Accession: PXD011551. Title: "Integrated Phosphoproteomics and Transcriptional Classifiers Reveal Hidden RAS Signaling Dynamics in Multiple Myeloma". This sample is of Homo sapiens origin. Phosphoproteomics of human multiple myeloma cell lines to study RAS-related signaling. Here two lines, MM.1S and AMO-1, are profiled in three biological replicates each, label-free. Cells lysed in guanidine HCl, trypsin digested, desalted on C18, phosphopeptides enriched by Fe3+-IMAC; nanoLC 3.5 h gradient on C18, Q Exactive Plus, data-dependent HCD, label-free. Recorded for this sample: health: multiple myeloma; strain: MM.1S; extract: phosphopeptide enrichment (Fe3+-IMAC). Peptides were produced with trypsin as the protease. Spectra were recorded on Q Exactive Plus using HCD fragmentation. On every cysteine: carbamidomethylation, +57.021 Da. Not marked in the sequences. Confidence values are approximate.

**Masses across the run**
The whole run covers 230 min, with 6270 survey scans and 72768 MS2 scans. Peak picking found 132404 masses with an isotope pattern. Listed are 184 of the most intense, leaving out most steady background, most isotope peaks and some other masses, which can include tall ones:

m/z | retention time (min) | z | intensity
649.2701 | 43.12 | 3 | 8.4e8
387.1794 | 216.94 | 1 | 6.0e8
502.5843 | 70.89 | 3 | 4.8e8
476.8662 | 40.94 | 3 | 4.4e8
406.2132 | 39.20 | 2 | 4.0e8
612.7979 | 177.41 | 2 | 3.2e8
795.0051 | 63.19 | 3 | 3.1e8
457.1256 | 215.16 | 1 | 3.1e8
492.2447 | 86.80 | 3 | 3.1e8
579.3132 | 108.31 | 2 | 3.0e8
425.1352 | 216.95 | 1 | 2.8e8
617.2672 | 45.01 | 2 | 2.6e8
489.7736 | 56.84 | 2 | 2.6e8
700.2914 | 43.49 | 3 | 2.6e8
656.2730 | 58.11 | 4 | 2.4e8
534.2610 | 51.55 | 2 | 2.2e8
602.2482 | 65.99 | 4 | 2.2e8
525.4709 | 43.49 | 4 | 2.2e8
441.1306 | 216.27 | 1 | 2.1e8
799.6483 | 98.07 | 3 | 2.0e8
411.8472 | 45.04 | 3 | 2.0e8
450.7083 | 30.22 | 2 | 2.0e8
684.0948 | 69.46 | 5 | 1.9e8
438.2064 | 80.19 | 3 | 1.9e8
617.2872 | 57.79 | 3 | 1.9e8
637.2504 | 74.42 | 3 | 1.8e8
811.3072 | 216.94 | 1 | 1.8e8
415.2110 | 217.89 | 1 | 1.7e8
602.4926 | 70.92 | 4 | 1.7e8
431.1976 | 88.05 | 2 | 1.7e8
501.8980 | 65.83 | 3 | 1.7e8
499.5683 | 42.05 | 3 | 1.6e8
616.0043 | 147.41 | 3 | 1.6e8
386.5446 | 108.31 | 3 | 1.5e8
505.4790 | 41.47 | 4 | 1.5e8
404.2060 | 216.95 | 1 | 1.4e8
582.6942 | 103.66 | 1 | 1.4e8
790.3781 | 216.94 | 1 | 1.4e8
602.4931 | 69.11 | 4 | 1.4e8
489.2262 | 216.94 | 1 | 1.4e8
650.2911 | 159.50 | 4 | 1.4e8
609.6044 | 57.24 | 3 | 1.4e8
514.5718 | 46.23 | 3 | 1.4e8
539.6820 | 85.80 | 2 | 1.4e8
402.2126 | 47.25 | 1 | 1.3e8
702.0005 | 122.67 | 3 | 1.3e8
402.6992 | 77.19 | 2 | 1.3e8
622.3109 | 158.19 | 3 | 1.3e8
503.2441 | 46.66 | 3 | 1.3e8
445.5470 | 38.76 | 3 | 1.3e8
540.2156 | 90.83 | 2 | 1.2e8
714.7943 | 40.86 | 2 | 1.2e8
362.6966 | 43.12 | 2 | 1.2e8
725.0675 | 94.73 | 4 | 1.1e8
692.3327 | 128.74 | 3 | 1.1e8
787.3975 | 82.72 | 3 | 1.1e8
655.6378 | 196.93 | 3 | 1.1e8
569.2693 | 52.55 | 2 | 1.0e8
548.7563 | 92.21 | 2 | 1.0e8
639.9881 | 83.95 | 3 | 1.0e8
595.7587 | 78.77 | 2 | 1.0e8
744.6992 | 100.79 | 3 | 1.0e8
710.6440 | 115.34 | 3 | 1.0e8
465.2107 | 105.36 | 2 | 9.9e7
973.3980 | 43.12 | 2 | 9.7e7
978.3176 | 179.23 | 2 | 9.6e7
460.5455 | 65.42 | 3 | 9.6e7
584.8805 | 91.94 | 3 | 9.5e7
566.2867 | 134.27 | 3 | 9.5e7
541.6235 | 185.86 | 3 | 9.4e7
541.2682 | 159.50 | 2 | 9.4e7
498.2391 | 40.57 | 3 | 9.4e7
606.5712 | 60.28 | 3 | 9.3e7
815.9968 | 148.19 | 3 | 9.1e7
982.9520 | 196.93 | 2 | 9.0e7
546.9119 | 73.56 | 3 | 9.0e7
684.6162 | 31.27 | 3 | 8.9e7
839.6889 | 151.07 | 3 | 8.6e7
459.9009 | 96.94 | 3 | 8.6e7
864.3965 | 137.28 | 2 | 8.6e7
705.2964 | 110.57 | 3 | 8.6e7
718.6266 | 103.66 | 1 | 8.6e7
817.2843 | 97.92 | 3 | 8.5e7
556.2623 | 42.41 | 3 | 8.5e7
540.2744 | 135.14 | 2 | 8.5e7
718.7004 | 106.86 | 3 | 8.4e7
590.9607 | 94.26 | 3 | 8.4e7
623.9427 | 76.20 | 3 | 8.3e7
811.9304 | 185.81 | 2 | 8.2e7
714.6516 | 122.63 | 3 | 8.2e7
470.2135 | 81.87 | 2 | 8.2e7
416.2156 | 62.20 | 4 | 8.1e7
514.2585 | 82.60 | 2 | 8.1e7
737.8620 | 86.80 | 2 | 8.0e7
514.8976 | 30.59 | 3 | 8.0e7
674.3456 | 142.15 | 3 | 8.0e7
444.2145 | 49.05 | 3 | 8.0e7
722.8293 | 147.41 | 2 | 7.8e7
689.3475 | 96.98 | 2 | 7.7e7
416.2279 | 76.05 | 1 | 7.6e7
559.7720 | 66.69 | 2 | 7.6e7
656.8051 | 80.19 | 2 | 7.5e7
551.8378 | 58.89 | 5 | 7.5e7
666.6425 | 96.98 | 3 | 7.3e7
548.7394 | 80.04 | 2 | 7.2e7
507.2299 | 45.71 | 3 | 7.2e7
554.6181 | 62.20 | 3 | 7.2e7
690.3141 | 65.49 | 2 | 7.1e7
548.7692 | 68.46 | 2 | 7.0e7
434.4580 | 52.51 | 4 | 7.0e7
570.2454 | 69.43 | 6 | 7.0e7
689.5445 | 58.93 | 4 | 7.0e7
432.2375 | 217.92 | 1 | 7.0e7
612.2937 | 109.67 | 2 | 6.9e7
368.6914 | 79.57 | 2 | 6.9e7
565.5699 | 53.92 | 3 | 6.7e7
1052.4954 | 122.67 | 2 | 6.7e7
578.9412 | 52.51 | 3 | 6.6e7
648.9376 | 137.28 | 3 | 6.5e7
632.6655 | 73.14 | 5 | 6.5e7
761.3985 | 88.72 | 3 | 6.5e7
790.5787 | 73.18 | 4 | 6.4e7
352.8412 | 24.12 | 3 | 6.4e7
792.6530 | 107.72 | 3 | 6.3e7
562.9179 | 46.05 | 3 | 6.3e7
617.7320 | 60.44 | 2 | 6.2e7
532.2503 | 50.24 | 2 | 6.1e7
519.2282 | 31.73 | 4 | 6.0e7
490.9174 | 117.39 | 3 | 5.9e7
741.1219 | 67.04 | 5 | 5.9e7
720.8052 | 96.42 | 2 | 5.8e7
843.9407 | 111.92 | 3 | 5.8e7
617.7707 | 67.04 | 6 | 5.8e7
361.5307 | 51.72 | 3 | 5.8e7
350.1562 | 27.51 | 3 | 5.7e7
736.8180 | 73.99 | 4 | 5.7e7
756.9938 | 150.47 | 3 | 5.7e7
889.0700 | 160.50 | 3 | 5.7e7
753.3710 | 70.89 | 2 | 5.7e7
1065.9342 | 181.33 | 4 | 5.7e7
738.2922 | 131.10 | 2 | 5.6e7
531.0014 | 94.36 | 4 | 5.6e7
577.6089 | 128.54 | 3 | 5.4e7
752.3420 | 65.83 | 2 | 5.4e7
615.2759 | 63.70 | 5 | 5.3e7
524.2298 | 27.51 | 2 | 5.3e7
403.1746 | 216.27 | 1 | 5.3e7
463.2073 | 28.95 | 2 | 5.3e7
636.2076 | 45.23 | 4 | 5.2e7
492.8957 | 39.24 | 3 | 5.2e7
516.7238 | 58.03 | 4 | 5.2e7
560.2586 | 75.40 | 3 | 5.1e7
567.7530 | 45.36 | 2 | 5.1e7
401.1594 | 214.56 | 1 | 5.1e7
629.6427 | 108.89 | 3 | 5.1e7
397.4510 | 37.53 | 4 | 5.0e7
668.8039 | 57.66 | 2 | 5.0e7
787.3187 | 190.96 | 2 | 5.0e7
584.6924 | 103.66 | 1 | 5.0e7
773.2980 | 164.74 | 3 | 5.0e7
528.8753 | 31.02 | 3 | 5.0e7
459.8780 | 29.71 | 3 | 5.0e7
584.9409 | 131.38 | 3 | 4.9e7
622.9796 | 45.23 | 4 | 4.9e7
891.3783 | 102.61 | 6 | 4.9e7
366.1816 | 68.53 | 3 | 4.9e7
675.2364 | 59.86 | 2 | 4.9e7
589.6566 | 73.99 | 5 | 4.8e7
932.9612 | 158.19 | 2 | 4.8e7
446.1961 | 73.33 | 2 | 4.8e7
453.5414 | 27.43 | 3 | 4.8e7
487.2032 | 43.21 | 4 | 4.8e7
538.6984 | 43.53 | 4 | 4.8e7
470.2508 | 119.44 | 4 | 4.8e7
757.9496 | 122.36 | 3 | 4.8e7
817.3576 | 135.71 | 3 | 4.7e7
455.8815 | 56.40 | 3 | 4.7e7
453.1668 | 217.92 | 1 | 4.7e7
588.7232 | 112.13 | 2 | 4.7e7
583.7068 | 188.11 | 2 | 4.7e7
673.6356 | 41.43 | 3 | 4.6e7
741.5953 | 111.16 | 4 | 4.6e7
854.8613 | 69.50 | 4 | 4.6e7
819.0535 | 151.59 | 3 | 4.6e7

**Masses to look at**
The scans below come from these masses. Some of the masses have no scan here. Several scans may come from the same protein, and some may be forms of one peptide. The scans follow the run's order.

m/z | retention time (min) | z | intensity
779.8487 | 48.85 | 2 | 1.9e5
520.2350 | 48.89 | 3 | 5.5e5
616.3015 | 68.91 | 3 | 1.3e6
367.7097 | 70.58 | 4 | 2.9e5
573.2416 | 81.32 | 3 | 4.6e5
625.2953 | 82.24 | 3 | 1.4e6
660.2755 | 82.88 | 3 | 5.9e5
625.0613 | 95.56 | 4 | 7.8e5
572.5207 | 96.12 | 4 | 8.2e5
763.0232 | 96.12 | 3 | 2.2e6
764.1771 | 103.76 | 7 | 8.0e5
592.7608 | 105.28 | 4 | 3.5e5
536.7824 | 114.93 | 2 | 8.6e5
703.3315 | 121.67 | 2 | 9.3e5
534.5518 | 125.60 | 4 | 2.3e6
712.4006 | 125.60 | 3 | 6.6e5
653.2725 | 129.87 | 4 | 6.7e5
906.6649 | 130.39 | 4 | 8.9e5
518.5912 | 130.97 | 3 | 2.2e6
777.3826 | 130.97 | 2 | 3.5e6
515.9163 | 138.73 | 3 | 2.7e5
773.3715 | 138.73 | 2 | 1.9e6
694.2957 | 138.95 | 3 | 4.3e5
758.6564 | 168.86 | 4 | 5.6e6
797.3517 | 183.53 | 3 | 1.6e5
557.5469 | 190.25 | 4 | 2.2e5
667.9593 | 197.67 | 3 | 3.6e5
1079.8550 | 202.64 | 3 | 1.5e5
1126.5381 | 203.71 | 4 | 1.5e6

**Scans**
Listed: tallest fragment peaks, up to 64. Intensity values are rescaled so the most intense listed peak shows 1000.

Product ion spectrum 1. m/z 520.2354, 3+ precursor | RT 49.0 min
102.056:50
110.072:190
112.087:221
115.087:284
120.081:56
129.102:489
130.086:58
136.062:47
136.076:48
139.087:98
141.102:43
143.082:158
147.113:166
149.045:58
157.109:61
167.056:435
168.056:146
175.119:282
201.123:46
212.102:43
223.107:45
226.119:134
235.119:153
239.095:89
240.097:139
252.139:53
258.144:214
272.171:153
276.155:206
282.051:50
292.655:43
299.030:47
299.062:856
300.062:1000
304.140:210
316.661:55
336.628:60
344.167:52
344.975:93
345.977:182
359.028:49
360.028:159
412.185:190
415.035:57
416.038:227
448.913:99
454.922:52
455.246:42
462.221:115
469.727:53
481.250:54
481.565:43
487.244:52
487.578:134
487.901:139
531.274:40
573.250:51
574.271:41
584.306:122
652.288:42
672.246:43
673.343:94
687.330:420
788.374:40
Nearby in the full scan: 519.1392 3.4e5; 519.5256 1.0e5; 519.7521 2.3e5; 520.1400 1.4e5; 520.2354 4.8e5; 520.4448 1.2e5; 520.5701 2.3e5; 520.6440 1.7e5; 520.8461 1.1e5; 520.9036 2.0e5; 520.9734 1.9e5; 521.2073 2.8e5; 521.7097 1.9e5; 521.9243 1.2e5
Marked peaks: 147.11 y1; 276.16 y2; 462.22 y4; 687.33 y6; 344.17 y6++; 788.37 y7; 143.08 b2; 672.25 b6; 336.63 b6++; 129.10 y1-H2O; 130.09 y1-NH3; 258.14 y2-H2O; 573.25 y5-NH3; 212.10 b3-H3PO4; 574.27 b6-H3PO4; 673.34 b7-H3PO4; 115.09 a2; 487.58 p-H3PO4+++; 412.19 int(PQAD); 102.06 imm. E; 110.07 imm. H
Peptide call: AAS[Phospho]PHQVTPQADEK (99%)
Protein: Histone-lysine N-methyltransferase, H3 lysine-36 specific (NSD1, Q96L73)

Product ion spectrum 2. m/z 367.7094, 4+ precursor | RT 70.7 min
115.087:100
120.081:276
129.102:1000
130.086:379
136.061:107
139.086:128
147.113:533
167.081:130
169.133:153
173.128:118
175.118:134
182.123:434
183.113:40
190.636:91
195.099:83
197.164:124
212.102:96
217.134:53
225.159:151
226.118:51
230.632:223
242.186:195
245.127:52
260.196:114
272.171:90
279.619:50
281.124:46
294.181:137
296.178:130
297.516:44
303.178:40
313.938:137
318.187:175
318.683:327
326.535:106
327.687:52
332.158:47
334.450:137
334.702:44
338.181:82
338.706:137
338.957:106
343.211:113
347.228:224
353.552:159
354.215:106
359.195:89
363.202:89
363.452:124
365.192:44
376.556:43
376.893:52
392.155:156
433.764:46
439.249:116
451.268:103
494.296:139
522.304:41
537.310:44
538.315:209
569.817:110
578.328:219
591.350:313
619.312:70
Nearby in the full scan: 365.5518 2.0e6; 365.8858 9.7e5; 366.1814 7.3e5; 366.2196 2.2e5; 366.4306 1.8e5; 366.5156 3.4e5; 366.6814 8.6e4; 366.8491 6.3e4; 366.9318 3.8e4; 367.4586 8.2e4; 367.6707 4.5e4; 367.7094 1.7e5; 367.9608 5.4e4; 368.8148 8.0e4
Marked peaks: 147.11 y1; 260.20 y2; 347.23 y3; 494.30 y4; 591.35 y5; 296.18 y5++; 353.55 y9+++; 242.19 b2; 129.10 y1-H2O; 130.09 y1-NH3; 225.16 b2-NH3; 392.16 b3-NH3; 522.30 b5-H3PO4; 363.20 p-NH3++++; 332.16 int(PFS); 120.08 imm. F; 363.45 p-NH3++++ isotope
Peptide call: KIS[Phospho]PNKKPFSLK isolated at M+1 (99%)
Protein: Germinal-center associated nuclear protein (MCM3AP, O60318)

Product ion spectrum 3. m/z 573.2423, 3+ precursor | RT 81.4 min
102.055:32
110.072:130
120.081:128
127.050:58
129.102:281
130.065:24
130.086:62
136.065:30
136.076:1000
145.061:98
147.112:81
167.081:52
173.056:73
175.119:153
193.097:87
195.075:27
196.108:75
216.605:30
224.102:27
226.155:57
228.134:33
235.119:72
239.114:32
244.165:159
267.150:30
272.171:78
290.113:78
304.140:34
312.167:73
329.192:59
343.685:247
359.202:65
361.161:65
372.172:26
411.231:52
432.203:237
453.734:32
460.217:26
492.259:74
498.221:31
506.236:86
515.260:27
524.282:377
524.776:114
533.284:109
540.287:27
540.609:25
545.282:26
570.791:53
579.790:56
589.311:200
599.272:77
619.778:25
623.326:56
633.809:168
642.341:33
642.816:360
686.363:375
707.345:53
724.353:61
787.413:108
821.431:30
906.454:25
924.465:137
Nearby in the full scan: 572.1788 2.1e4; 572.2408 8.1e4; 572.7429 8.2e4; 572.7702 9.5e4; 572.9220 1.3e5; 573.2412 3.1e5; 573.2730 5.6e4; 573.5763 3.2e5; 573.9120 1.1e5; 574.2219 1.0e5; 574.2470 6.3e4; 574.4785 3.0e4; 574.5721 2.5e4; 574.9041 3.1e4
Marked peaks: 175.12 y1; 272.17 y2; 329.19 y3; 492.26 y4; 589.31 y5; 686.36 y6; 343.69 y6++; 787.41 y7; 924.47 y8; 579.79 y10++; 173.06 b2; 312.17 y3-NH3; 906.45 y8-H2O; 453.73 y8-H2O++; 570.79 y10-H2O++; 642.82 y12-H3PO4++; 724.35 y13-H3PO4++; 145.06 a2; 235.12 int(PH); 239.11 int(HT); 110.07 imm. H; 136.08 imm. Y
Peptide call: DGYGS[Phospho]PHHTPPYGPR (95%)
Protein: M-phase-specific PLK1-interacting protein (MPLKIP, Q8TAP9)

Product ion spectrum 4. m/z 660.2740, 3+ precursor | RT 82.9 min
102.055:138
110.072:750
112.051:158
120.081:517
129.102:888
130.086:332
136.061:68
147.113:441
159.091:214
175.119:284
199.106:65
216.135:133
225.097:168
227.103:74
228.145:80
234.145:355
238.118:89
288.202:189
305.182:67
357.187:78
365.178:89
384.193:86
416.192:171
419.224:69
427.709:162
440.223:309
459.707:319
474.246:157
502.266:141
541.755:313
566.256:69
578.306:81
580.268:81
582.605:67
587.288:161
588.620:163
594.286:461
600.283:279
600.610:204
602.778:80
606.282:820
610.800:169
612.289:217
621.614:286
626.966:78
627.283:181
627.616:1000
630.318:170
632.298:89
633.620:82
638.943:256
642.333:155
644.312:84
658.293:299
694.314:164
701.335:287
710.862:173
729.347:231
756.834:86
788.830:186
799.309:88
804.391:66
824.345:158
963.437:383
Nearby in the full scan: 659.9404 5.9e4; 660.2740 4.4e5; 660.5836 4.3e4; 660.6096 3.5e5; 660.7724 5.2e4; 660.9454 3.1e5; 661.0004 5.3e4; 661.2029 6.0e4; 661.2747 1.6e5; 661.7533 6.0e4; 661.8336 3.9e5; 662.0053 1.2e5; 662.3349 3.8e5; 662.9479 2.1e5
Marked peaks: 147.11 y1; 234.15 y2; 305.18 y3; 419.22 y4; 566.26 y5; 694.31 y6; 416.19 y7++; 459.71 y8++; 228.15 b2; 357.19 b3; 799.31 b7; 129.10 y1-H2O; 130.09 y1-NH3; 216.14 y2-H2O; 630.32 y6-CH4SO; 384.19 y7-CH4SO++; 427.71 y8-CH4SO++; 440.22 b4-H3PO4; 587.29 b5-H3PO4; 644.31 b6-H3PO4; 701.34 b7-H3PO4; 963.44 b9-H3PO4; 658.29 b12-H3PO4++; 788.83 b14-H3PO4++; 824.35 b15-H3PO4++; 627.62 p-H3PO4+++; 638.94 p-CH4SO+++; 225.10 int(SH); 102.06 imm. E; 110.07 imm. H; 120.08 imm. F
Peptide call: RAET[Phospho]FGGFDSHQM[Oxidation]NASK (99%)
Protein: A-kinase anchor protein 13 (AKAP13, Q12802)

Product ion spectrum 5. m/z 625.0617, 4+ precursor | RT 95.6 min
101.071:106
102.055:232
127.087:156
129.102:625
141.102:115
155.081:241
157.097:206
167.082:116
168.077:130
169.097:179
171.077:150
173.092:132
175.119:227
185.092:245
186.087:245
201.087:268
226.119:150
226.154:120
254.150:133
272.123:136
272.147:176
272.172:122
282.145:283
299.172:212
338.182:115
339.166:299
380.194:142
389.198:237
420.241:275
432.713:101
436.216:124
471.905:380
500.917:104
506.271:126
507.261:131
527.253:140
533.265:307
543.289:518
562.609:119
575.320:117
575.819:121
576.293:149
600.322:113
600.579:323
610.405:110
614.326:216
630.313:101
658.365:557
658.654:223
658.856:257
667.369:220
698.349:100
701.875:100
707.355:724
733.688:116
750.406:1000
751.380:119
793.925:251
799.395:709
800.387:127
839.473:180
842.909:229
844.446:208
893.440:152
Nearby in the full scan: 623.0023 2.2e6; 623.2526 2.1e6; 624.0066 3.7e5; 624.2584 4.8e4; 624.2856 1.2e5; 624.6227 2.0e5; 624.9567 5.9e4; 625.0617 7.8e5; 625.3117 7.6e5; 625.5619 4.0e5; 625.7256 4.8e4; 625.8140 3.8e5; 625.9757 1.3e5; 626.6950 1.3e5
Marked peaks: 175.12 y1; 543.29 y5; 272.15 y5++; 614.33 y6; 839.47 y8; 420.24 y8++; 630.31 y11++; 707.36 y13++; 471.91 y13+++; 500.92 y14+++; 799.40 y15++; 533.27 y15+++; 842.91 y16++; 893.44 y17++; 658.65 y19+++; 733.69 y22+++; 186.09 b2; 299.17 b3; 658.37 y13-H3PO4++; 698.35 y13-H2O++; 701.88 y14-H3PO4++; 750.41 y15-H3PO4++; 793.93 y16-H3PO4++; 844.45 y17-H3PO4++; 168.08 b2-H2O; 282.15 b3-NH3; 338.18 b4-H2O; 339.17 b4-NH3; 436.22 b5-NH3; 506.27 b6-H2O; 507.26 b6-NH3; 101.07 a1; 127.09 int(GP-CO); 141.10 int(PA-CO); 155.08 int(GP); 157.10 int(SP-CO); 167.08 int(SP-H2O); 169.10 int(PA); 185.09 int(SP); 226.12 int(GPA); 226.15 int(PK); 272.12 int(SPS)
Peptide call: QGLGPASTTSPSPGPRS[Phospho]PKAPPSSR (98%)
Protein: Rho GTPase-activating protein 4 (ARHGAP4, P98171)

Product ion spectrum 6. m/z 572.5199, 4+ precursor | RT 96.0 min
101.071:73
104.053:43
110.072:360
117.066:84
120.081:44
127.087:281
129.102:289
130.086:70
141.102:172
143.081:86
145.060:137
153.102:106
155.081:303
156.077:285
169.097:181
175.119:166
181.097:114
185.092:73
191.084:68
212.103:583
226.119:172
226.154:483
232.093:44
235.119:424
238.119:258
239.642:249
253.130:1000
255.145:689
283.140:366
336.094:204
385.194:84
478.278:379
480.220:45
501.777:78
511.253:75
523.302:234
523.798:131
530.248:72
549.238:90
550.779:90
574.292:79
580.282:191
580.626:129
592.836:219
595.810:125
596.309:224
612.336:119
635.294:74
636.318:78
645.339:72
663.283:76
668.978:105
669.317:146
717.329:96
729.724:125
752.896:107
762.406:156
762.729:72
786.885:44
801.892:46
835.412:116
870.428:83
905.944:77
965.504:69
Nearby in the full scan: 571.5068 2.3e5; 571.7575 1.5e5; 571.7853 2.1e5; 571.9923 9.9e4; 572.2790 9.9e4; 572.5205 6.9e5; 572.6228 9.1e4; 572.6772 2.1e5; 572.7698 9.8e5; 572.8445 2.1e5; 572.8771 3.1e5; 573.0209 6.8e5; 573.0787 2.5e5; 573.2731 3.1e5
Marked peaks: 156.08 y1; 253.13 y2; 478.28 y4; 239.64 y4++; 965.50 y9; 595.81 y11++; 786.89 y15++; 835.41 y16++; 668.98 y19+++; 155.08 b2; 212.10 b3; 283.14 b4; 235.12 y2-H2O; 127.09 a2; 255.15 a4; 226.12 int(PGA); 336.09 int(PAS[Phospho]); 480.22 int(PSASH); 511.25 int(PQGLD); 101.07 imm. Q; 110.07 imm. H; 669.32 y19+++ isotope
Peptide call: GPGAPAS[Phospho]PSASHPQGLDTTPKPH (85%); alternatively anything else (15%)
Protein: Rho GTPase-activating protein 4 (ARHGAP4, P98171)

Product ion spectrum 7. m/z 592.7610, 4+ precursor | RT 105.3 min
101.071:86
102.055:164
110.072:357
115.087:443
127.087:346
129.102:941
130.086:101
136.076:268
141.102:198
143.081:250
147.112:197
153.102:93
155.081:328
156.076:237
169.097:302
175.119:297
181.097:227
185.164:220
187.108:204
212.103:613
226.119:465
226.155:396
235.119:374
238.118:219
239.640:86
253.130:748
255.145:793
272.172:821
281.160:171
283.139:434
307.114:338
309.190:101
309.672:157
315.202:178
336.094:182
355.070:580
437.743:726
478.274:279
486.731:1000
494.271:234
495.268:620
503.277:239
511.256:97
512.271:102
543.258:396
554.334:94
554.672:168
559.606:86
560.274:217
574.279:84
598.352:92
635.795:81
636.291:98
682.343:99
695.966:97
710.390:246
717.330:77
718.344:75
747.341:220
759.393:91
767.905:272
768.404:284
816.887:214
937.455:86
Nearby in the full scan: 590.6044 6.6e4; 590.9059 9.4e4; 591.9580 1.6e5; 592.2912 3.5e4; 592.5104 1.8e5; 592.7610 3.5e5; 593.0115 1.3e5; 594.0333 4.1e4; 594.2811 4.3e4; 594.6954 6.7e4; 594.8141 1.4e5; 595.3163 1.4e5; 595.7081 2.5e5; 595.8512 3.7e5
Marked peaks: 156.08 y1; 253.13 y2; 478.27 y4; 239.64 y4++; 635.80 y11++; 155.08 b2; 212.10 b3; 283.14 b4; 235.12 y2-H2O; 281.16 y5-H3PO4++; 127.09 a2; 255.15 a4; 226.12 int(PGA); 336.09 int(PAS[Phospho]); 101.07 imm. Q; 110.07 imm. H; 636.29 y11++ isotope
Peptide call: GPGAPAS[Phospho]PSASHPQGLDTT[Phospho]PKPH isolated at M+1 (45%); alternatively GPGAPASPS[Phospho]ASHPQGLDTT[Phospho]PKPH isolated at M+1 (15%); alternatively GPGAPASPSAS[Phospho]HPQGLDTT[Phospho]PKPH isolated at M+1 (10%); alternatively GPGAPAS[Phospho]PSASHPQGLDT[Phospho]TPKPH isolated at M+1 (5%); alternatively anything else (25%)
Protein: Rho GTPase-activating protein 4 (ARHGAP4, P98171), if the peptide is right

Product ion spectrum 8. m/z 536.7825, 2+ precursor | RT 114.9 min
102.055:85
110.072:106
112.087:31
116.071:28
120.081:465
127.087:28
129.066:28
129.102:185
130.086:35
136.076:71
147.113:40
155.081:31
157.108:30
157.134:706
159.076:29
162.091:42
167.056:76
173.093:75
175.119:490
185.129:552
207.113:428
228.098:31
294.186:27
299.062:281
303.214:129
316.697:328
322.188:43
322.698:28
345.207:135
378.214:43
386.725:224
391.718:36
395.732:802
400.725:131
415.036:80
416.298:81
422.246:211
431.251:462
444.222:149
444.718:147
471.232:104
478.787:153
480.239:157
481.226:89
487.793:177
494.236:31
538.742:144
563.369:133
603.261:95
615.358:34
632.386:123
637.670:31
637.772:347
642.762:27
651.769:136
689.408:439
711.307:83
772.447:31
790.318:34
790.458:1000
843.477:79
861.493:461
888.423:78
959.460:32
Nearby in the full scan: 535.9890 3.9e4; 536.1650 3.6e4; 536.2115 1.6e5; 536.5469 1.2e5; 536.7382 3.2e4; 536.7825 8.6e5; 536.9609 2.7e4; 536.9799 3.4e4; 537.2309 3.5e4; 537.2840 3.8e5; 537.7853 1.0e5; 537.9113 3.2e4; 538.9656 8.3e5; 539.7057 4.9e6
Marked peaks: 175.12 y1; 303.21 y2; 416.30 y3; 563.37 y4; 444.72 y7++; 480.24 y8++; 185.13 b2; 157.11 y1-H2O; 632.39 y5-H3PO4; 316.70 y5-H3PO4++; 689.41 y6-H3PO4; 345.21 y6-H3PO4++; 790.46 y7-H3PO4; 395.73 y7-H3PO4++; 861.49 y8-H3PO4; 431.25 y8-H3PO4++; 471.23 y8-H2O++; 157.13 a2; 487.79 p-H3PO4++; 155.08 int(AT-H2O); 159.08 int(TG); 173.09 int(AT); 112.09 imm. R-NH3; 120.08 imm. F
Peptide call: IATGS[Phospho]FLKR (99%)
Protein: Bifunctional phosphoribosylaminoimidazole carboxylase/phosphoribosylaminoimidazole succinocarboxamide synthetase (PAICS, P22234)

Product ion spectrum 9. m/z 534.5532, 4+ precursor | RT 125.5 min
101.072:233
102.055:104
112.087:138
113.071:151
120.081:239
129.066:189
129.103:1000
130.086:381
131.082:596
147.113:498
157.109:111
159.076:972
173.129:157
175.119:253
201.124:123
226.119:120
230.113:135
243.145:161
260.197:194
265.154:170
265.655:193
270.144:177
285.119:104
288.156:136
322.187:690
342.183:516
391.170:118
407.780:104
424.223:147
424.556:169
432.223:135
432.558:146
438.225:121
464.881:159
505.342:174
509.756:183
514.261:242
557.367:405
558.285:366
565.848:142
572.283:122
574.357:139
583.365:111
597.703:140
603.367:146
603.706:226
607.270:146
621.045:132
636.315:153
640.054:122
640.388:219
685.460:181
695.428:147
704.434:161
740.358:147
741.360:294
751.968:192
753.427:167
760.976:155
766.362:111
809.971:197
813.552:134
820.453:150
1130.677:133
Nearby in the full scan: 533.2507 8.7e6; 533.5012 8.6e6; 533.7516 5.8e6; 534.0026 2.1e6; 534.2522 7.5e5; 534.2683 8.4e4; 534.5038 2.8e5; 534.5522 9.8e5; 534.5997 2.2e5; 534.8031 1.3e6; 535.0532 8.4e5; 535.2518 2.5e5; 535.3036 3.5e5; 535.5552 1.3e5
Marked peaks: 147.11 y1; 260.20 y2; 557.37 y5; 685.46 y6; 813.55 y7; 505.34 y9++; 753.43 y13++; 809.97 y14++; 159.08 b2; 230.11 b3; 129.10 y1-H2O; 130.09 y1-NH3; 583.37 y11-H3PO4++; 704.43 y13-H3PO4++; 760.98 y14-H3PO4++; 131.08 a2; 270.14 int(SSL-H2O); 288.16 int(SSL)
Peptide call: TGASSLLNKSS[Phospho]PVKKPSLLK (75%); alternatively TGASSLLNKS[Phospho]SPVKKPSLLK (25%)
Protein: Germinal-center associated nuclear protein (MCM3AP, O60318)

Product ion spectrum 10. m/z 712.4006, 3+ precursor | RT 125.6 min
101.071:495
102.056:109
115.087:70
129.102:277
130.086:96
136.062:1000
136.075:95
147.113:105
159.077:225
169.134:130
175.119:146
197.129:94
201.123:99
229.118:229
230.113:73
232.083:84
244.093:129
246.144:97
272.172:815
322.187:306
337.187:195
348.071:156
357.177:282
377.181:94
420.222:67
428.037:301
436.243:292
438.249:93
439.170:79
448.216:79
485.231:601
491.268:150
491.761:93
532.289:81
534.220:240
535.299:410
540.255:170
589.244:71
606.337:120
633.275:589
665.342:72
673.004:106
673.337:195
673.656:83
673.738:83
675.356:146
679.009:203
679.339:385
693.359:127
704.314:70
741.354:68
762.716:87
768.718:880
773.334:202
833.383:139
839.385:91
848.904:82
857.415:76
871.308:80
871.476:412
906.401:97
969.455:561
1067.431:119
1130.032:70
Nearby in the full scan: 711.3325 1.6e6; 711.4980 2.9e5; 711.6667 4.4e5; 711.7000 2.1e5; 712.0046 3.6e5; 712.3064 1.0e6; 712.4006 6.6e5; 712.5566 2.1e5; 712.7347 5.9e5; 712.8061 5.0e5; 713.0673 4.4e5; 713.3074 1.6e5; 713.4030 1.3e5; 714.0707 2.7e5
Marked peaks: 147.11 y1; 159.08 b2; 230.11 b3; 129.10 y1-H2O; 130.09 y1-NH3
Peptide call: TGASSLLNKSS[Phospho]PVKKPSLLK (30%); alternatively TGASSLLNKSSPVKKPS[Phospho]LLK (15%); alternatively TGASSLLNKS[Phospho]SPVKKPSLLK (10%); alternatively anything else (45%)
Protein: Germinal-center associated nuclear protein (MCM3AP, O60318), if the peptide is right

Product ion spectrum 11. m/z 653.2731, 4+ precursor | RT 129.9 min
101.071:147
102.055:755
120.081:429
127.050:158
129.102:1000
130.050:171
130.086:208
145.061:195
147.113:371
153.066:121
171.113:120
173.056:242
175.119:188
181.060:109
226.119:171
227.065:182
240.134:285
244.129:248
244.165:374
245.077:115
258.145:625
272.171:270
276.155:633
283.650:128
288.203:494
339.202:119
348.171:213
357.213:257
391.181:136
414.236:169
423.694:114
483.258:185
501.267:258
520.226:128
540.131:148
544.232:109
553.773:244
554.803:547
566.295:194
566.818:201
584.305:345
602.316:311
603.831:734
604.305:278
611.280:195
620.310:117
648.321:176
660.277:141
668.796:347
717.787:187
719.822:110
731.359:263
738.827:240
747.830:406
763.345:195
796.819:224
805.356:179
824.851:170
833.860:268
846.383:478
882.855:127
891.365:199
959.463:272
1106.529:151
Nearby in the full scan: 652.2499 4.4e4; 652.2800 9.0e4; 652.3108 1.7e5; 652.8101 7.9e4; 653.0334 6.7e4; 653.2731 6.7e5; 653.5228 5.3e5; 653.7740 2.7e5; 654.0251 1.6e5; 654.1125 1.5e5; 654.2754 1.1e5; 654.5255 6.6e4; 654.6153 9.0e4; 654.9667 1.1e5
Marked peaks: 147.11 y1; 276.16 y2; 391.18 y3; 520.23 y4; 648.32 y5; 763.35 y6; 660.28 y10++; 717.79 y11++; 796.82 y13++; 882.86 y15++; 244.13 b2; 357.21 b3; 414.24 b4; 501.27 b5; 602.32 b6; 731.36 b7; 846.38 b8; 423.69 b8++; 833.86 b16++; 129.10 y1-H2O; 130.09 y1-NH3; 258.15 y2-H2O; 959.46 y8-H3PO4; 1106.53 y9-H3PO4; 553.77 y9-H3PO4++; 611.28 y10-H3PO4++; 668.80 y11-H3PO4++; 747.83 y13-H3PO4++; 805.36 y14-H3PO4++; 891.37 y16-H3PO4++; 226.12 b2-H2O; 339.20 b3-H2O; 483.26 b5-H2O; 584.31 b6-H2O; 824.85 b16-H2O++; 127.05 int(GS-H2O); 145.06 int(GS); 171.11 int(LG); 173.06 int(DG); 227.07 int(ED-H2O); 245.08 int(ED); 102.06 imm. E; 120.08 imm. F
Peptide call: KDLGSTEDGDGTDDFLT[Phospho]DKEDEK (99%)
Protein: Surfeit locus protein 2 (SURF2, Q15527)

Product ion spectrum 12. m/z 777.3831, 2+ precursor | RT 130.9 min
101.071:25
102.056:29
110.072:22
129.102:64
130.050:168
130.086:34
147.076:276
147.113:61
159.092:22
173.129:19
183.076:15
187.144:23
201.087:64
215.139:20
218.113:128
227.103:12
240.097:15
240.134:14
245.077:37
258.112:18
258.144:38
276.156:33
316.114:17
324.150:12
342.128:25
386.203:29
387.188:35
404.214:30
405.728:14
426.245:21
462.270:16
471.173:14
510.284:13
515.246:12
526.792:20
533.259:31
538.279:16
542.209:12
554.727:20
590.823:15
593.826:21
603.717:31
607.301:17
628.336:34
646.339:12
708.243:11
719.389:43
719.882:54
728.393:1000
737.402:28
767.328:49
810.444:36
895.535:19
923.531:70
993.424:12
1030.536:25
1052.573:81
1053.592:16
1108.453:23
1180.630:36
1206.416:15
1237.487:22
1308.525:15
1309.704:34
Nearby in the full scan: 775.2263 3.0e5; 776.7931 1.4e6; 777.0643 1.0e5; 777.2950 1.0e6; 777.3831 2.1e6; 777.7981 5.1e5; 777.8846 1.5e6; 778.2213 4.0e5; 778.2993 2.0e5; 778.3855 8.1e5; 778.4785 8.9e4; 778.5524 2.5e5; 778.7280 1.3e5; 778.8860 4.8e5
Marked peaks: 147.11 y1; 276.16 y2; 404.21 y3; 533.26 y4; 646.34 y5; 1030.54 y9; 593.83 y10++; 129.10 y1-H2O; 130.09 y1-NH3; 258.14 y2-H2O; 386.20 y3-H2O; 387.19 y3-NH3; 515.25 y4-H2O; 628.34 y5-H2O; 426.25 b4-H3PO4; 810.44 b8-H3PO4; 405.73 b8-H3PO4++; 923.53 b9-H3PO4; 462.27 b9-H3PO4++; 1052.57 b10-H3PO4; 526.79 b10-H3PO4++; 1180.63 b11-H3PO4; 590.82 b11-H3PO4++; 173.13 a2; 728.39 p-H3PO4++; 101.07 imm. Q; 102.06 imm. E
Peptide call: SLS[Phospho]RPSSLIEQEK (65%); alternatively S[Phospho]LSRPSSLIEQEK (35%)
Protein: A-kinase anchor protein 13 (AKAP13, Q12802)

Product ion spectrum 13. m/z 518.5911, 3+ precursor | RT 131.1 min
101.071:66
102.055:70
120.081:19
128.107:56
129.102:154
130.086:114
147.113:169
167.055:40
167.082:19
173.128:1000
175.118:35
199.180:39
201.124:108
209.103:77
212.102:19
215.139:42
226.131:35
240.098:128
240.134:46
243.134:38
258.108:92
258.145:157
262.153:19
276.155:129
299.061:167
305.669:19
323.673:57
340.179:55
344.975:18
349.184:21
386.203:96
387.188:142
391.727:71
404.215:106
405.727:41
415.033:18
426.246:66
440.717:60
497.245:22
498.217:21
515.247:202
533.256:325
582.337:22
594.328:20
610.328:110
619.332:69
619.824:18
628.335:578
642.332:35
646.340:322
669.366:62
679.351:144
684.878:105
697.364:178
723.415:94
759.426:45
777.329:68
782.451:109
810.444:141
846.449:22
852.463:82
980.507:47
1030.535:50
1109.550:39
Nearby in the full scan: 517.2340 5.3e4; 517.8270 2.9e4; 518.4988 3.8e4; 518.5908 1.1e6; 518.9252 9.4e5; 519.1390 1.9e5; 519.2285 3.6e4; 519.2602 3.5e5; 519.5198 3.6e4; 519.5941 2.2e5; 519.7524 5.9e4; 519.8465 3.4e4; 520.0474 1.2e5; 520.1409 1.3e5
Marked peaks: 147.11 y1; 276.16 y2; 404.22 y3; 533.26 y4; 646.34 y5; 323.67 y5++; 759.43 y6; 846.45 y7; 1030.54 y9; 201.12 b2; 129.10 y1-H2O; 130.09 y1-NH3; 258.15 y2-H2O; 386.20 y3-H2O; 387.19 y3-NH3; 515.25 y4-H2O; 628.34 y5-H2O; 684.88 y12-H3PO4++; 426.25 b4-H3PO4; 262.15 b5-H3PO4++; 610.33 b6-H3PO4; 305.67 b6-H3PO4++; 697.36 b7-H3PO4; 777.33 b7-H2O; 349.18 b7-H3PO4++; 810.44 b8-H3PO4; 405.73 b8-H3PO4++; 173.13 a2; 215.14 int(IE-CO); 240.10 int(EQ-H2O); 243.13 int(IE); 258.11 int(EQ); 101.07 imm. Q; 102.06 imm. E
Peptide call: SLS[Phospho]RPSSLIEQEK (98%)
Protein: A-kinase anchor protein 13 (AKAP13, Q12802)

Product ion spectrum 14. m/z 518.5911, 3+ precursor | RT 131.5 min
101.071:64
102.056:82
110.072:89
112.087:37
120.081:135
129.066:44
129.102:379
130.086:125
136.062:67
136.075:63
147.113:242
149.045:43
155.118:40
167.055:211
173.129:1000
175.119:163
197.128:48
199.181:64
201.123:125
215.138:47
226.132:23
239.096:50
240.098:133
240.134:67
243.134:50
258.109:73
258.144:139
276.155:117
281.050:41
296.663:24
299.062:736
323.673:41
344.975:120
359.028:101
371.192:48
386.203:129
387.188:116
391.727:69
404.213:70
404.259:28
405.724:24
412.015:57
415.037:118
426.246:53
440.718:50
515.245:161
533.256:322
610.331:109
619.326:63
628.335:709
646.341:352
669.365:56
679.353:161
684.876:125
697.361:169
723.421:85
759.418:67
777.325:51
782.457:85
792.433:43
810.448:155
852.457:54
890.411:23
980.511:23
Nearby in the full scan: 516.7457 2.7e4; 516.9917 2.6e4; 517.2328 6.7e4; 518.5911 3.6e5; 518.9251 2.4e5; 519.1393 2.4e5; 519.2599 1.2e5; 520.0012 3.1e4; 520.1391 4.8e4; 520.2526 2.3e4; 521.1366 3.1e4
Same precursor as scan 13 and at about the same time. Shared peaks include that scan's b2, y1, y2, y3, y4, y5, y5++ and y6.
Marked peaks: 147.11 y1; 276.16 y2; 404.21 y3; 533.26 y4; 646.34 y5; 323.67 y5++; 759.42 y6; 201.12 b2; 129.10 y1-H2O; 130.09 y1-NH3; 258.14 y2-H2O; 386.20 y3-H2O; 387.19 y3-NH3; 515.25 y4-H2O; 628.34 y5-H2O; 684.88 y12-H3PO4++; 426.25 b4-H3PO4; 610.33 b6-H3PO4; 697.36 b7-H3PO4; 777.33 b7-H2O; 810.45 b8-H3PO4; 890.41 b8-H2O; 405.72 b8-H3PO4++; 173.13 a2; 215.14 int(IE-CO); 240.10 int(EQ-H2O); 243.13 int(IE); 258.11 int(EQ); 371.19 int(IEQ); 101.07 imm. Q; 102.06 imm. E; 112.09 imm. R-NH3
Peptide call: SLS[Phospho]RPSSLIEQEK (75%); alternatively SLSRPS[Phospho]SLIEQEK (20%)
Protein: A-kinase anchor protein 13 (AKAP13, Q12802)

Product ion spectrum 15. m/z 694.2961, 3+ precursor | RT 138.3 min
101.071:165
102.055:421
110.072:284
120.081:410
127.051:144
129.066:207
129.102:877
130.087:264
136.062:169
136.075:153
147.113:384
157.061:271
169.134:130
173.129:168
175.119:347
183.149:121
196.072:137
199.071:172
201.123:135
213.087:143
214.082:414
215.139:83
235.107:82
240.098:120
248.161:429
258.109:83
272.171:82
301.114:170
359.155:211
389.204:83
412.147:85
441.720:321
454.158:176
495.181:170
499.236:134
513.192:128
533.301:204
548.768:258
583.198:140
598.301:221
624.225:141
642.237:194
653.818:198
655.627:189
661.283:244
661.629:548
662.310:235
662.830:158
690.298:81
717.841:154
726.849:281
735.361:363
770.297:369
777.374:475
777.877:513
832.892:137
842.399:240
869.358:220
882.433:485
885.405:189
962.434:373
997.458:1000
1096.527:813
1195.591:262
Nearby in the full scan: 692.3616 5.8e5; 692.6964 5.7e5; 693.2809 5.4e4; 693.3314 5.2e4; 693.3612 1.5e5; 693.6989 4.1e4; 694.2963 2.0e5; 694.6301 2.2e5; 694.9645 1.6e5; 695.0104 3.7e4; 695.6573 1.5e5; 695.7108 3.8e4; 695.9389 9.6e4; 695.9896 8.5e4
Marked peaks: 147.11 y1; 248.16 y2; 533.30 y4; 735.36 y6; 882.43 y7; 441.72 y7++; 997.46 y8; 499.24 y8++; 1096.53 y9; 548.77 y9++; 1195.59 y10; 598.30 y10++; 726.85 y12++; 777.37 y13++; 885.41 y15++; 129.10 y1-H2O; 130.09 y1-NH3; 653.82 y11-NH3++; 717.84 y12-H2O++; 832.89 y14-H2O++; 157.06 b2-H3PO4; 214.08 b3-H3PO4; 301.11 b4-H3PO4; 661.63 p-H3PO4+++; 235.11 int(FS); 240.10 int(EQ-H2O); 258.11 int(EQ); 359.16 int(TEQ); 101.07 imm. Q; 102.06 imm. E; 120.08 imm. F; 777.88 y13++ isotope
Peptide call: SS[Phospho]GSETEQVVDFSDRETK (60%); alternatively S[Phospho]SGSETEQVVDFSDRETK (35%)
Protein: Histone acetyltransferase KAT7 (KAT7, O95251)

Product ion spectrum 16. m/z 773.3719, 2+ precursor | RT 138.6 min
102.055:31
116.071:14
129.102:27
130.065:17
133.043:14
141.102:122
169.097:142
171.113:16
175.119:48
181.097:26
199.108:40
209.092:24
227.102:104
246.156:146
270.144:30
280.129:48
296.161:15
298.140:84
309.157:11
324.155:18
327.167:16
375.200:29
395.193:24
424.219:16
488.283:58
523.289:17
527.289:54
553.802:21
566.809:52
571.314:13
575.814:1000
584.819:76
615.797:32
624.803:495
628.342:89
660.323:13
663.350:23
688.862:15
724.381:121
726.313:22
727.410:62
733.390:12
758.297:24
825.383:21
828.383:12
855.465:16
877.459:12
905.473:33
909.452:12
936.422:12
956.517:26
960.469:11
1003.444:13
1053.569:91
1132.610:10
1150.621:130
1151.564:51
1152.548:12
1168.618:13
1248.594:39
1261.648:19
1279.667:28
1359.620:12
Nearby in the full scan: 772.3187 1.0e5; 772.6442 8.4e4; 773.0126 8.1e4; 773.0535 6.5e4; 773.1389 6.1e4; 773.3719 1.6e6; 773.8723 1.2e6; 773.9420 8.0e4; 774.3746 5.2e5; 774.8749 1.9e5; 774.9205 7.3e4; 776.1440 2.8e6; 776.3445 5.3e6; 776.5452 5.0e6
Marked peaks: 175.12 y1; 246.16 y2; 375.20 y3; 488.28 y4; 726.31 y6; 825.38 y7; 1248.59 y11; 624.80 y11++; 169.10 b2; 298.14 b3; 395.19 b4; 571.31 y5-H3PO4; 628.34 y6-H3PO4; 727.41 y7-H3PO4; 855.47 y8-H3PO4; 936.42 y8-NH3; 956.52 y9-H3PO4; 1053.57 y10-H3PO4; 527.29 y10-H3PO4++; 1150.62 y11-H3PO4; 575.81 y11-H3PO4++; 615.80 y11-H2O++; 1279.67 y12-H3PO4; 1359.62 y12-H2O; 688.86 y13-H3PO4++; 280.13 b3-H2O; 960.47 b10-H3PO4; 141.10 a2; 270.14 a3; 724.38 p-H3PO4++; 171.11 int(PT-CO); 181.10 int(PT-H2O); 199.11 int(PT); 209.09 int(PE-H2O); 227.10 int(PE); 296.16 int(PPT); 309.16 int(PTQ-H2O); 324.16 int(PEP); 327.17 int(PTQ); 424.22 int(PPTQ); 523.29 int(PPTQV); 102.06 imm. E
Peptide call: APEPPTQVGT[Phospho]LEAR (99%)
Protein: Transmembrane protein C16orf54 (C16orf54, Q6UWD8)

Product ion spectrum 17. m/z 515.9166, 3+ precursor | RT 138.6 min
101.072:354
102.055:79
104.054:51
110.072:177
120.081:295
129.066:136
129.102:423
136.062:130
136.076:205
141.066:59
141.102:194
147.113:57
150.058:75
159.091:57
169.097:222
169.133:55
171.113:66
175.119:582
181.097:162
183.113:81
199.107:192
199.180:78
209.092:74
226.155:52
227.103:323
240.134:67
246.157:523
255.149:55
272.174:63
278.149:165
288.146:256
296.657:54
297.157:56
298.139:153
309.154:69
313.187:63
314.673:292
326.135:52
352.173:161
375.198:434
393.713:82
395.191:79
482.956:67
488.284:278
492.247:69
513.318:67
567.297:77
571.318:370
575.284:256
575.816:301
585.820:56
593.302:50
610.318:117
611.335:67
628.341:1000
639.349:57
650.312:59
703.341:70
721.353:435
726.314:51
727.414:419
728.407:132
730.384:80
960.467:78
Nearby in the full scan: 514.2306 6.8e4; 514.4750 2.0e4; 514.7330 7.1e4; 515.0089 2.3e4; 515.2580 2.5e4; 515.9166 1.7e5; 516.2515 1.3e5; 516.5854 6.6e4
Same neutral mass as scan 16, at another charge and at about the same time. The peaks in common include that scan's b2, b3, b4, y1, y2, y3, y4 and y6.
Marked peaks: 175.12 y1; 246.16 y2; 375.20 y3; 488.28 y4; 726.31 y6; 169.10 b2; 298.14 b3; 395.19 b4; 492.25 b5; 593.30 b6; 721.35 b7; 571.32 y5-H3PO4; 628.34 y6-H3PO4; 314.67 y6-H3PO4++; 727.41 y7-H3PO4; 575.82 y11-H3PO4++; 575.28 b6-H2O; 703.34 b7-H2O; 960.47 b10-H3PO4; 141.10 a2; 171.11 int(PT-CO); 181.10 int(PT-H2O); 199.11 int(PT); 209.09 int(PE-H2O); 227.10 int(PE); 650.31 int(PEPPTQ); 101.07 imm. Q; 102.06 imm. E
Peptide call: APEPPTQVGT[Phospho]LEAR (99%)
Protein: Transmembrane protein C16orf54 (C16orf54, Q6UWD8)

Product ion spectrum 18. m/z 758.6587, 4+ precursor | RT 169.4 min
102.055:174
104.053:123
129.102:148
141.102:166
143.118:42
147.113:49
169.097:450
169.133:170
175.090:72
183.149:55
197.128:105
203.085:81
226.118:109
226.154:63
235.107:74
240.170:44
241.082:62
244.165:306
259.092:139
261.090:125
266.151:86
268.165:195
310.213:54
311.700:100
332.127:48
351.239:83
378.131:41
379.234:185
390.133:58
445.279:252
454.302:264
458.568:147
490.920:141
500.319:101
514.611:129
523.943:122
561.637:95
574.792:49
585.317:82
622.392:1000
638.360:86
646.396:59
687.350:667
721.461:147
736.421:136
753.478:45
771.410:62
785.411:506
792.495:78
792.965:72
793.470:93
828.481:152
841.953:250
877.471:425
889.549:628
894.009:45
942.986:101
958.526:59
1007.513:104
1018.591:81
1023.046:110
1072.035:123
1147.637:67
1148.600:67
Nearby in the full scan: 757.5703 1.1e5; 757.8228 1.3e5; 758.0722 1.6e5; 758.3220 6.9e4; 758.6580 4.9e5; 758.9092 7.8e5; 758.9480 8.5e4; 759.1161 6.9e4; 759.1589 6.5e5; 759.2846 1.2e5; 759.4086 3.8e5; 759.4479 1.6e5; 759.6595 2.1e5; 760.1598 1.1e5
Marked peaks: no assignments
Peptide call: no confident match

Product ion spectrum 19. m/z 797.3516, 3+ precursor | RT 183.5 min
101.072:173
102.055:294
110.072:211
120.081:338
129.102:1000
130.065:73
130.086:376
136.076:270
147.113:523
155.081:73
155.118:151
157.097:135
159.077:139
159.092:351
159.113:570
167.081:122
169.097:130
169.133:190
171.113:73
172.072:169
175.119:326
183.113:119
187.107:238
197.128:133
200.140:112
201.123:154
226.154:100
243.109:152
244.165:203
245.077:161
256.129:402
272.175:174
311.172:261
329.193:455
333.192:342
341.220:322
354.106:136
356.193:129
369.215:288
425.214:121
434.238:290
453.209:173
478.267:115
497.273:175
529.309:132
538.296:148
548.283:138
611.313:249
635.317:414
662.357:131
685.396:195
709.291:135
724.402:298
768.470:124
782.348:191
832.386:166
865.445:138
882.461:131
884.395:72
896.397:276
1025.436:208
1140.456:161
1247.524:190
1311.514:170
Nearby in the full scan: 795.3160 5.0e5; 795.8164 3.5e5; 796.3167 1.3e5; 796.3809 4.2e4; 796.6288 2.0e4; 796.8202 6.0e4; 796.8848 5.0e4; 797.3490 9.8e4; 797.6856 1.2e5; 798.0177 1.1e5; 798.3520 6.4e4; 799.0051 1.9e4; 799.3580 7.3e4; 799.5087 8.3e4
Marked peaks: 147.11 y1; 333.19 y2; 434.24 y3; 548.28 y4; 635.32 y5; 782.35 y6; 896.40 y7; 1025.44 y8; 1140.46 y9; 187.11 b2; 354.11 b3; 709.29 b6; 129.10 y1-H2O; 130.09 y1-NH3; 1247.52 y11-CH4SO; 169.10 b2-H2O; 256.13 b3-H3PO4; 369.22 b4-H3PO4; 497.27 b5-H3PO4; 611.31 b6-H3PO4; 724.40 b7-H3PO4; 882.46 b9-H3PO4; 159.11 a2; 157.10 int(GV); 159.08 int(TG); 172.07 int(GN); 243.11 int(QN); 245.08 int(DE); 356.19 int(IQN); 101.07 imm. Q; 102.06 imm. E; 159.09 imm. W
Peptide call: SVS[Phospho]IQNITGVGNDENM[Oxidation]SNTWK (80%); alternatively S[Phospho]VSIQNITGVGNDENM[Oxidation]SNTWK (15%)
Protein: A-kinase anchor protein 13 (AKAP13, Q12802)

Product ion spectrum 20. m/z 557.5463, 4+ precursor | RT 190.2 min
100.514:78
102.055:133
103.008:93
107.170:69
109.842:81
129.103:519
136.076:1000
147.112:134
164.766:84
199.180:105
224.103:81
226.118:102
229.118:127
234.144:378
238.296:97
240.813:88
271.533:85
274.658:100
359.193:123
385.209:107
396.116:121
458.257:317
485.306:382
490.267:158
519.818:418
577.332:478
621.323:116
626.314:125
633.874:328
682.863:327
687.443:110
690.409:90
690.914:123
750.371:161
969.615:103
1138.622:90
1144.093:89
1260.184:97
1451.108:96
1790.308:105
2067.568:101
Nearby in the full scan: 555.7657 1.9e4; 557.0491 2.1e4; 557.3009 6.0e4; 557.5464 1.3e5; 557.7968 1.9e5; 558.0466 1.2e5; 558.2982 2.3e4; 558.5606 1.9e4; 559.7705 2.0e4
Marked peaks: 147.11 y1; 234.14 y2; 687.44 y6; 969.62 y9; 485.31 y9++; 626.31 y11++; 682.86 y12++; 359.19 b3; 458.26 b4; 621.32 b5; 750.37 b6; 129.10 y1-H2O; 519.82 y10-H3PO4++; 577.33 y11-H3PO4++; 633.87 y12-H3PO4++; 690.41 y13-H3PO4++; 229.12 int(EV); 396.12 int(LDS[Phospho]); 102.06 imm. E; 136.08 imm. Y; 690.91 y13-H3PO4++ isotope
Peptide call: TKEVYELLDS[Phospho]PGKVLLQSK (99%)
Protein: Bifunctional phosphoribosylaminoimidazole carboxylase/phosphoribosylaminoimidazole succinocarboxamide synthetase (PAICS, P22234)

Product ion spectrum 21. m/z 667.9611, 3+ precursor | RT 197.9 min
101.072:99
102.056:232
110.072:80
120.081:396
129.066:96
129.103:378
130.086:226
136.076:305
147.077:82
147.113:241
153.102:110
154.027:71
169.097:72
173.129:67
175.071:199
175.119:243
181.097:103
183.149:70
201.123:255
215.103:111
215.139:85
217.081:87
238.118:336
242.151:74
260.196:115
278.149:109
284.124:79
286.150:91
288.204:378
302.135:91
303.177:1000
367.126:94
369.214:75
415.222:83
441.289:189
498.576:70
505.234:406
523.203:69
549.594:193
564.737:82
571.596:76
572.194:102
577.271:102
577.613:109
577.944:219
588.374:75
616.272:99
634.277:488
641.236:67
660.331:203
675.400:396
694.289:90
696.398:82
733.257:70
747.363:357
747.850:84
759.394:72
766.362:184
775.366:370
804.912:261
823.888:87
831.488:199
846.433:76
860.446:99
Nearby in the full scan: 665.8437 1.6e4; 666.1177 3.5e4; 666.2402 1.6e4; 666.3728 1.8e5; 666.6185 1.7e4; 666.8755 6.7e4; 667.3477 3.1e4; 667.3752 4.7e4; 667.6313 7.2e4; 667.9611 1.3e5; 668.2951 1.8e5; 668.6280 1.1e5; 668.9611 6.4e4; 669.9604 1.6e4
Marked peaks: 175.12 y1; 303.18 y2; 505.23 y4; 634.28 y5; 747.36 y6; 215.10 b2; 302.14 b3; 415.22 b4; 286.15 y2-NH3; 616.27 y5-H2O; 284.12 b3-H2O; 696.40 b7-H2O; 101.07 imm. Q; 102.06 imm. E
Peptide call: VDSLVSLS[Phospho]EEDLESDQR isolated at M+1 (55%); alternatively VDSLVS[Phospho]LSEEDLESDQR isolated at M+1 (45%)
Protein: A-kinase anchor protein 13 (AKAP13, Q12802)

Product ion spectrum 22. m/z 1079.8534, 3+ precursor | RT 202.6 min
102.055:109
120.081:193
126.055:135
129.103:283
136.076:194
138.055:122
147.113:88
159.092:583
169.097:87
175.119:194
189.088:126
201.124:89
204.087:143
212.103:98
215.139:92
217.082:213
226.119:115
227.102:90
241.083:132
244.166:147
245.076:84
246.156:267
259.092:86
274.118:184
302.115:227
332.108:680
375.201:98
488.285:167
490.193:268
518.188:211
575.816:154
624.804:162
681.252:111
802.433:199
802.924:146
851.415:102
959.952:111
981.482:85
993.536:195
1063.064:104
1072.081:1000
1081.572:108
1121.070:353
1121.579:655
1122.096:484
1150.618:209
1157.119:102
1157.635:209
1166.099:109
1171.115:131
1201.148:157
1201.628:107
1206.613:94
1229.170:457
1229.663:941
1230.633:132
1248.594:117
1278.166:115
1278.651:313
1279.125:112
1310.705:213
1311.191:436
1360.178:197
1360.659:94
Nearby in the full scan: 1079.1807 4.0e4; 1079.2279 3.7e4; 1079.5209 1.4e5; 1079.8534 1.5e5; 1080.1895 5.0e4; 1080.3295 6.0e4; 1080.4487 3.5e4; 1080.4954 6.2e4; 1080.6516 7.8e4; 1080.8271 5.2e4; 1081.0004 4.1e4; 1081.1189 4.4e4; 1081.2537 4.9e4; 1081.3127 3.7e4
Marked peaks: 175.12 y1; 246.16 y2; 375.20 y3; 488.29 y4; 1248.59 y11; 624.80 y11++; 851.42 y15++; 1121.07 y20++; 217.08 b2; 332.11 b3; 518.19 b4; 681.25 b5; 1150.62 y11-H3PO4; 575.82 y11-H3PO4++; 802.43 y15-H3PO4++; 1072.08 y20-H3PO4++; 1229.17 y24-H3PO4++; 1310.71 y25-H3PO4++; 189.09 a2; 490.19 a4; 169.10 int(AP); 215.14 int(LT); 227.10 int(PE); 245.08 int(ED); 274.12 int(DW-CO); 302.12 int(DW); 102.06 imm. E; 136.08 imm. Y; 159.09 imm. W; 1121.58 y20++ isotope; 1229.66 y24-H3PO4++ isotope
Peptide call: SEDWYGSAVPLLTDRAPEPPT[Phospho]QVGTLEAR isolated at M+2 (60%); alternatively SEDWYGSAVPLLTDRAPEPPTQVGT[Phospho]LEAR isolated at M+2 (30%)
Protein: Transmembrane protein C16orf54 (C16orf54, Q6UWD8)

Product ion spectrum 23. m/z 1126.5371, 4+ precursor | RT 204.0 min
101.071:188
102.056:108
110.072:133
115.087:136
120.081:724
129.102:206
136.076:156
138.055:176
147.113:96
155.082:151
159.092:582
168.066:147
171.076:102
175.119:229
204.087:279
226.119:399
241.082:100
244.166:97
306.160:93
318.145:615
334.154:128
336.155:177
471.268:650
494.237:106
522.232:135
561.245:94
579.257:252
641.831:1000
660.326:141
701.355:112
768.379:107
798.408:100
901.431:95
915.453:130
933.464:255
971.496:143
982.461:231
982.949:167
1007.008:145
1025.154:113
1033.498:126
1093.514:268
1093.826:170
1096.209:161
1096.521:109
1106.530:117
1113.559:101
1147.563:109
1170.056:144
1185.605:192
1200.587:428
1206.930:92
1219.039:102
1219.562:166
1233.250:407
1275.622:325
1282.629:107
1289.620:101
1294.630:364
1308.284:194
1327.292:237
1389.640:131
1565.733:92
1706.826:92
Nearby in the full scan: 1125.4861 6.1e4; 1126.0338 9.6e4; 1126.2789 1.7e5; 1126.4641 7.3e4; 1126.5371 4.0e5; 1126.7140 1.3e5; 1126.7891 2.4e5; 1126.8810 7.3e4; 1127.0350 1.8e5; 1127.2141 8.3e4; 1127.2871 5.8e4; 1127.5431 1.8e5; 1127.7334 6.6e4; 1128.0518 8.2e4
Marked peaks: 175.12 y1; 471.27 y4; 982.46 y17++; 1219.04 y21++; 1233.25 y33+++; 1308.28 y35+++; 1327.29 y36+++; 336.16 b3; 522.23 b4; 579.26 b5; 901.43 b8; 971.50 y9-H3PO4; 933.46 y17-H3PO4++; 1033.50 y19-H3PO4++; 1170.06 y21-H3PO4++; 171.08 b2-H2O; 318.15 b3-H2O; 561.25 b5-H2O; 494.24 a4; 155.08 int(GP); 226.12 int(PQ); 306.16 int(FW-CO); 334.15 int(FW); 101.07 imm. Q; 102.06 imm. E; 120.08 imm. F; 159.09 imm. W
Peptide call: STFWGPQPWEGRPPATGLVSWAEPEQRPEASVQFGS[Phospho]PQAR isolated at M+2 (85%); alternatively anything else (15%)
Protein: Transmembrane protein C16orf54 (C16orf54, Q6UWD8)

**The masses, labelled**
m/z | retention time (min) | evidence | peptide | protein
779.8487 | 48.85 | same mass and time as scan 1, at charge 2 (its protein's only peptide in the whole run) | AAS[Phospho]PHQVTPQADEK | NSD1 (rests on one peptide)
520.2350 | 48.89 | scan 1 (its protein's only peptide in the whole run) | AAS[Phospho]PHQVTPQADEK | NSD1 (rests on one peptide)
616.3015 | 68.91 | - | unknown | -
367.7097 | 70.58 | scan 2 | KIS[Phospho]PNKKPFSLK isolated at M+1 | MCM3AP
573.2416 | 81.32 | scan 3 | DGYGS[Phospho]PHHTPPYGPR | MPLKIP
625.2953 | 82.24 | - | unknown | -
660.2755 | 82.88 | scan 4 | RAET[Phospho]FGGFDSHQM[Oxidation]NASK | AKAP13
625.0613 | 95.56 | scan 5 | QGLGPASTTSPSPGPRS[Phospho]PKAPPSSR | ARHGAP4
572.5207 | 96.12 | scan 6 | GPGAPAS[Phospho]PSASHPQGLDTTPKPH | ARHGAP4
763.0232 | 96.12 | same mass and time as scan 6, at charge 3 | GPGAPAS[Phospho]PSASHPQGLDTTPKPH | ARHGAP4
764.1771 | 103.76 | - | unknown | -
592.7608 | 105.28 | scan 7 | GPGAPAS[Phospho]PSASHPQGLDTT[Phospho]PKPH isolated at M+1 (only a guess) | ARHGAP4, if the peptide is right
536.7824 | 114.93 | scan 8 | IATGS[Phospho]FLKR | PAICS
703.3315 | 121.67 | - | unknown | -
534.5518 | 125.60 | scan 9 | TGASSLLNKSS[Phospho]PVKKPSLLK (site uncertain) | MCM3AP
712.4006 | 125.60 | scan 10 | TGASSLLNKSS[Phospho]PVKKPSLLK (only a guess) | MCM3AP, if the peptide is right
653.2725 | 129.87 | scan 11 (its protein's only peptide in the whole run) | KDLGSTEDGDGTDDFLT[Phospho]DKEDEK | SURF2 (rests on one peptide)
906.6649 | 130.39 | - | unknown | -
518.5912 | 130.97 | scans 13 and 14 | SLS[Phospho]RPSSLIEQEK | AKAP13
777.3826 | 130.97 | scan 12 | SLS[Phospho]RPSSLIEQEK (site uncertain) | AKAP13
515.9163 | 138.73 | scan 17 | APEPPTQVGT[Phospho]LEAR | C16orf54
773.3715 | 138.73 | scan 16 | APEPPTQVGT[Phospho]LEAR | C16orf54
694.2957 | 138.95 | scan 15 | SS[Phospho]GSETEQVVDFSDRETK (site uncertain) | KAT7
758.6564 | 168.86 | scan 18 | unknown | -
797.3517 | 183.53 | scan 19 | SVS[Phospho]IQNITGVGNDENM[Oxidation]SNTWK (site uncertain) | AKAP13
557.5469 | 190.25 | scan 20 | TKEVYELLDS[Phospho]PGKVLLQSK | PAICS
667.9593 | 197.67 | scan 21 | VDSLVSLS[Phospho]EEDLESDQR isolated at M+1 (site uncertain) | AKAP13
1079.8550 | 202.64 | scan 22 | SEDWYGSAVPLLTDRAPEPPT[Phospho]QVGTLEAR isolated at M+2 (site uncertain) | C16orf54
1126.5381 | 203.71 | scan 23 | STFWGPQPWEGRPPATGLVSWAEPEQRPEASVQFGS[Phospho]PQAR isolated at M+2 | C16orf54

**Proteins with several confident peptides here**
- Scans 2 and 9: 2 peptides of Germinal-center associated nuclear protein (MCM3AP, O60318). These scans cover residues 506-517 and 547-566 of its 1980 residues. Scan 10 may belong here too.
- Scans 4, 12, 13, 14, 19 and 21: 4 peptides of A-kinase anchor protein 13 (AKAP13, Q12802). These scans cover residues 1640-1656, 1904-1924, 2464-2480 and 2561-2573 of its 2813 residues.
- Scans 5 and 6: 2 peptides of Rho GTPase-activating protein 4 (ARHGAP4, P98171). These scans cover residues 890-914 and 924-946 of its 946 residues. Scan 7 may belong here too.
- Scans 8 and 20: 2 peptides of Bifunctional phosphoribosylaminoimidazole carboxylase/phosphoribosylaminoimidazole succinocarboxamide synthetase (PAICS, P22234). These scans cover residues 18-36 and 103-111 of its 425 residues.
- Scans 16, 17, 22 and 23: 3 peptides of Transmembrane protein C16orf54 (C16orf54, Q6UWD8). These scans cover residues 92-120 and 149-188 of its 224 residues.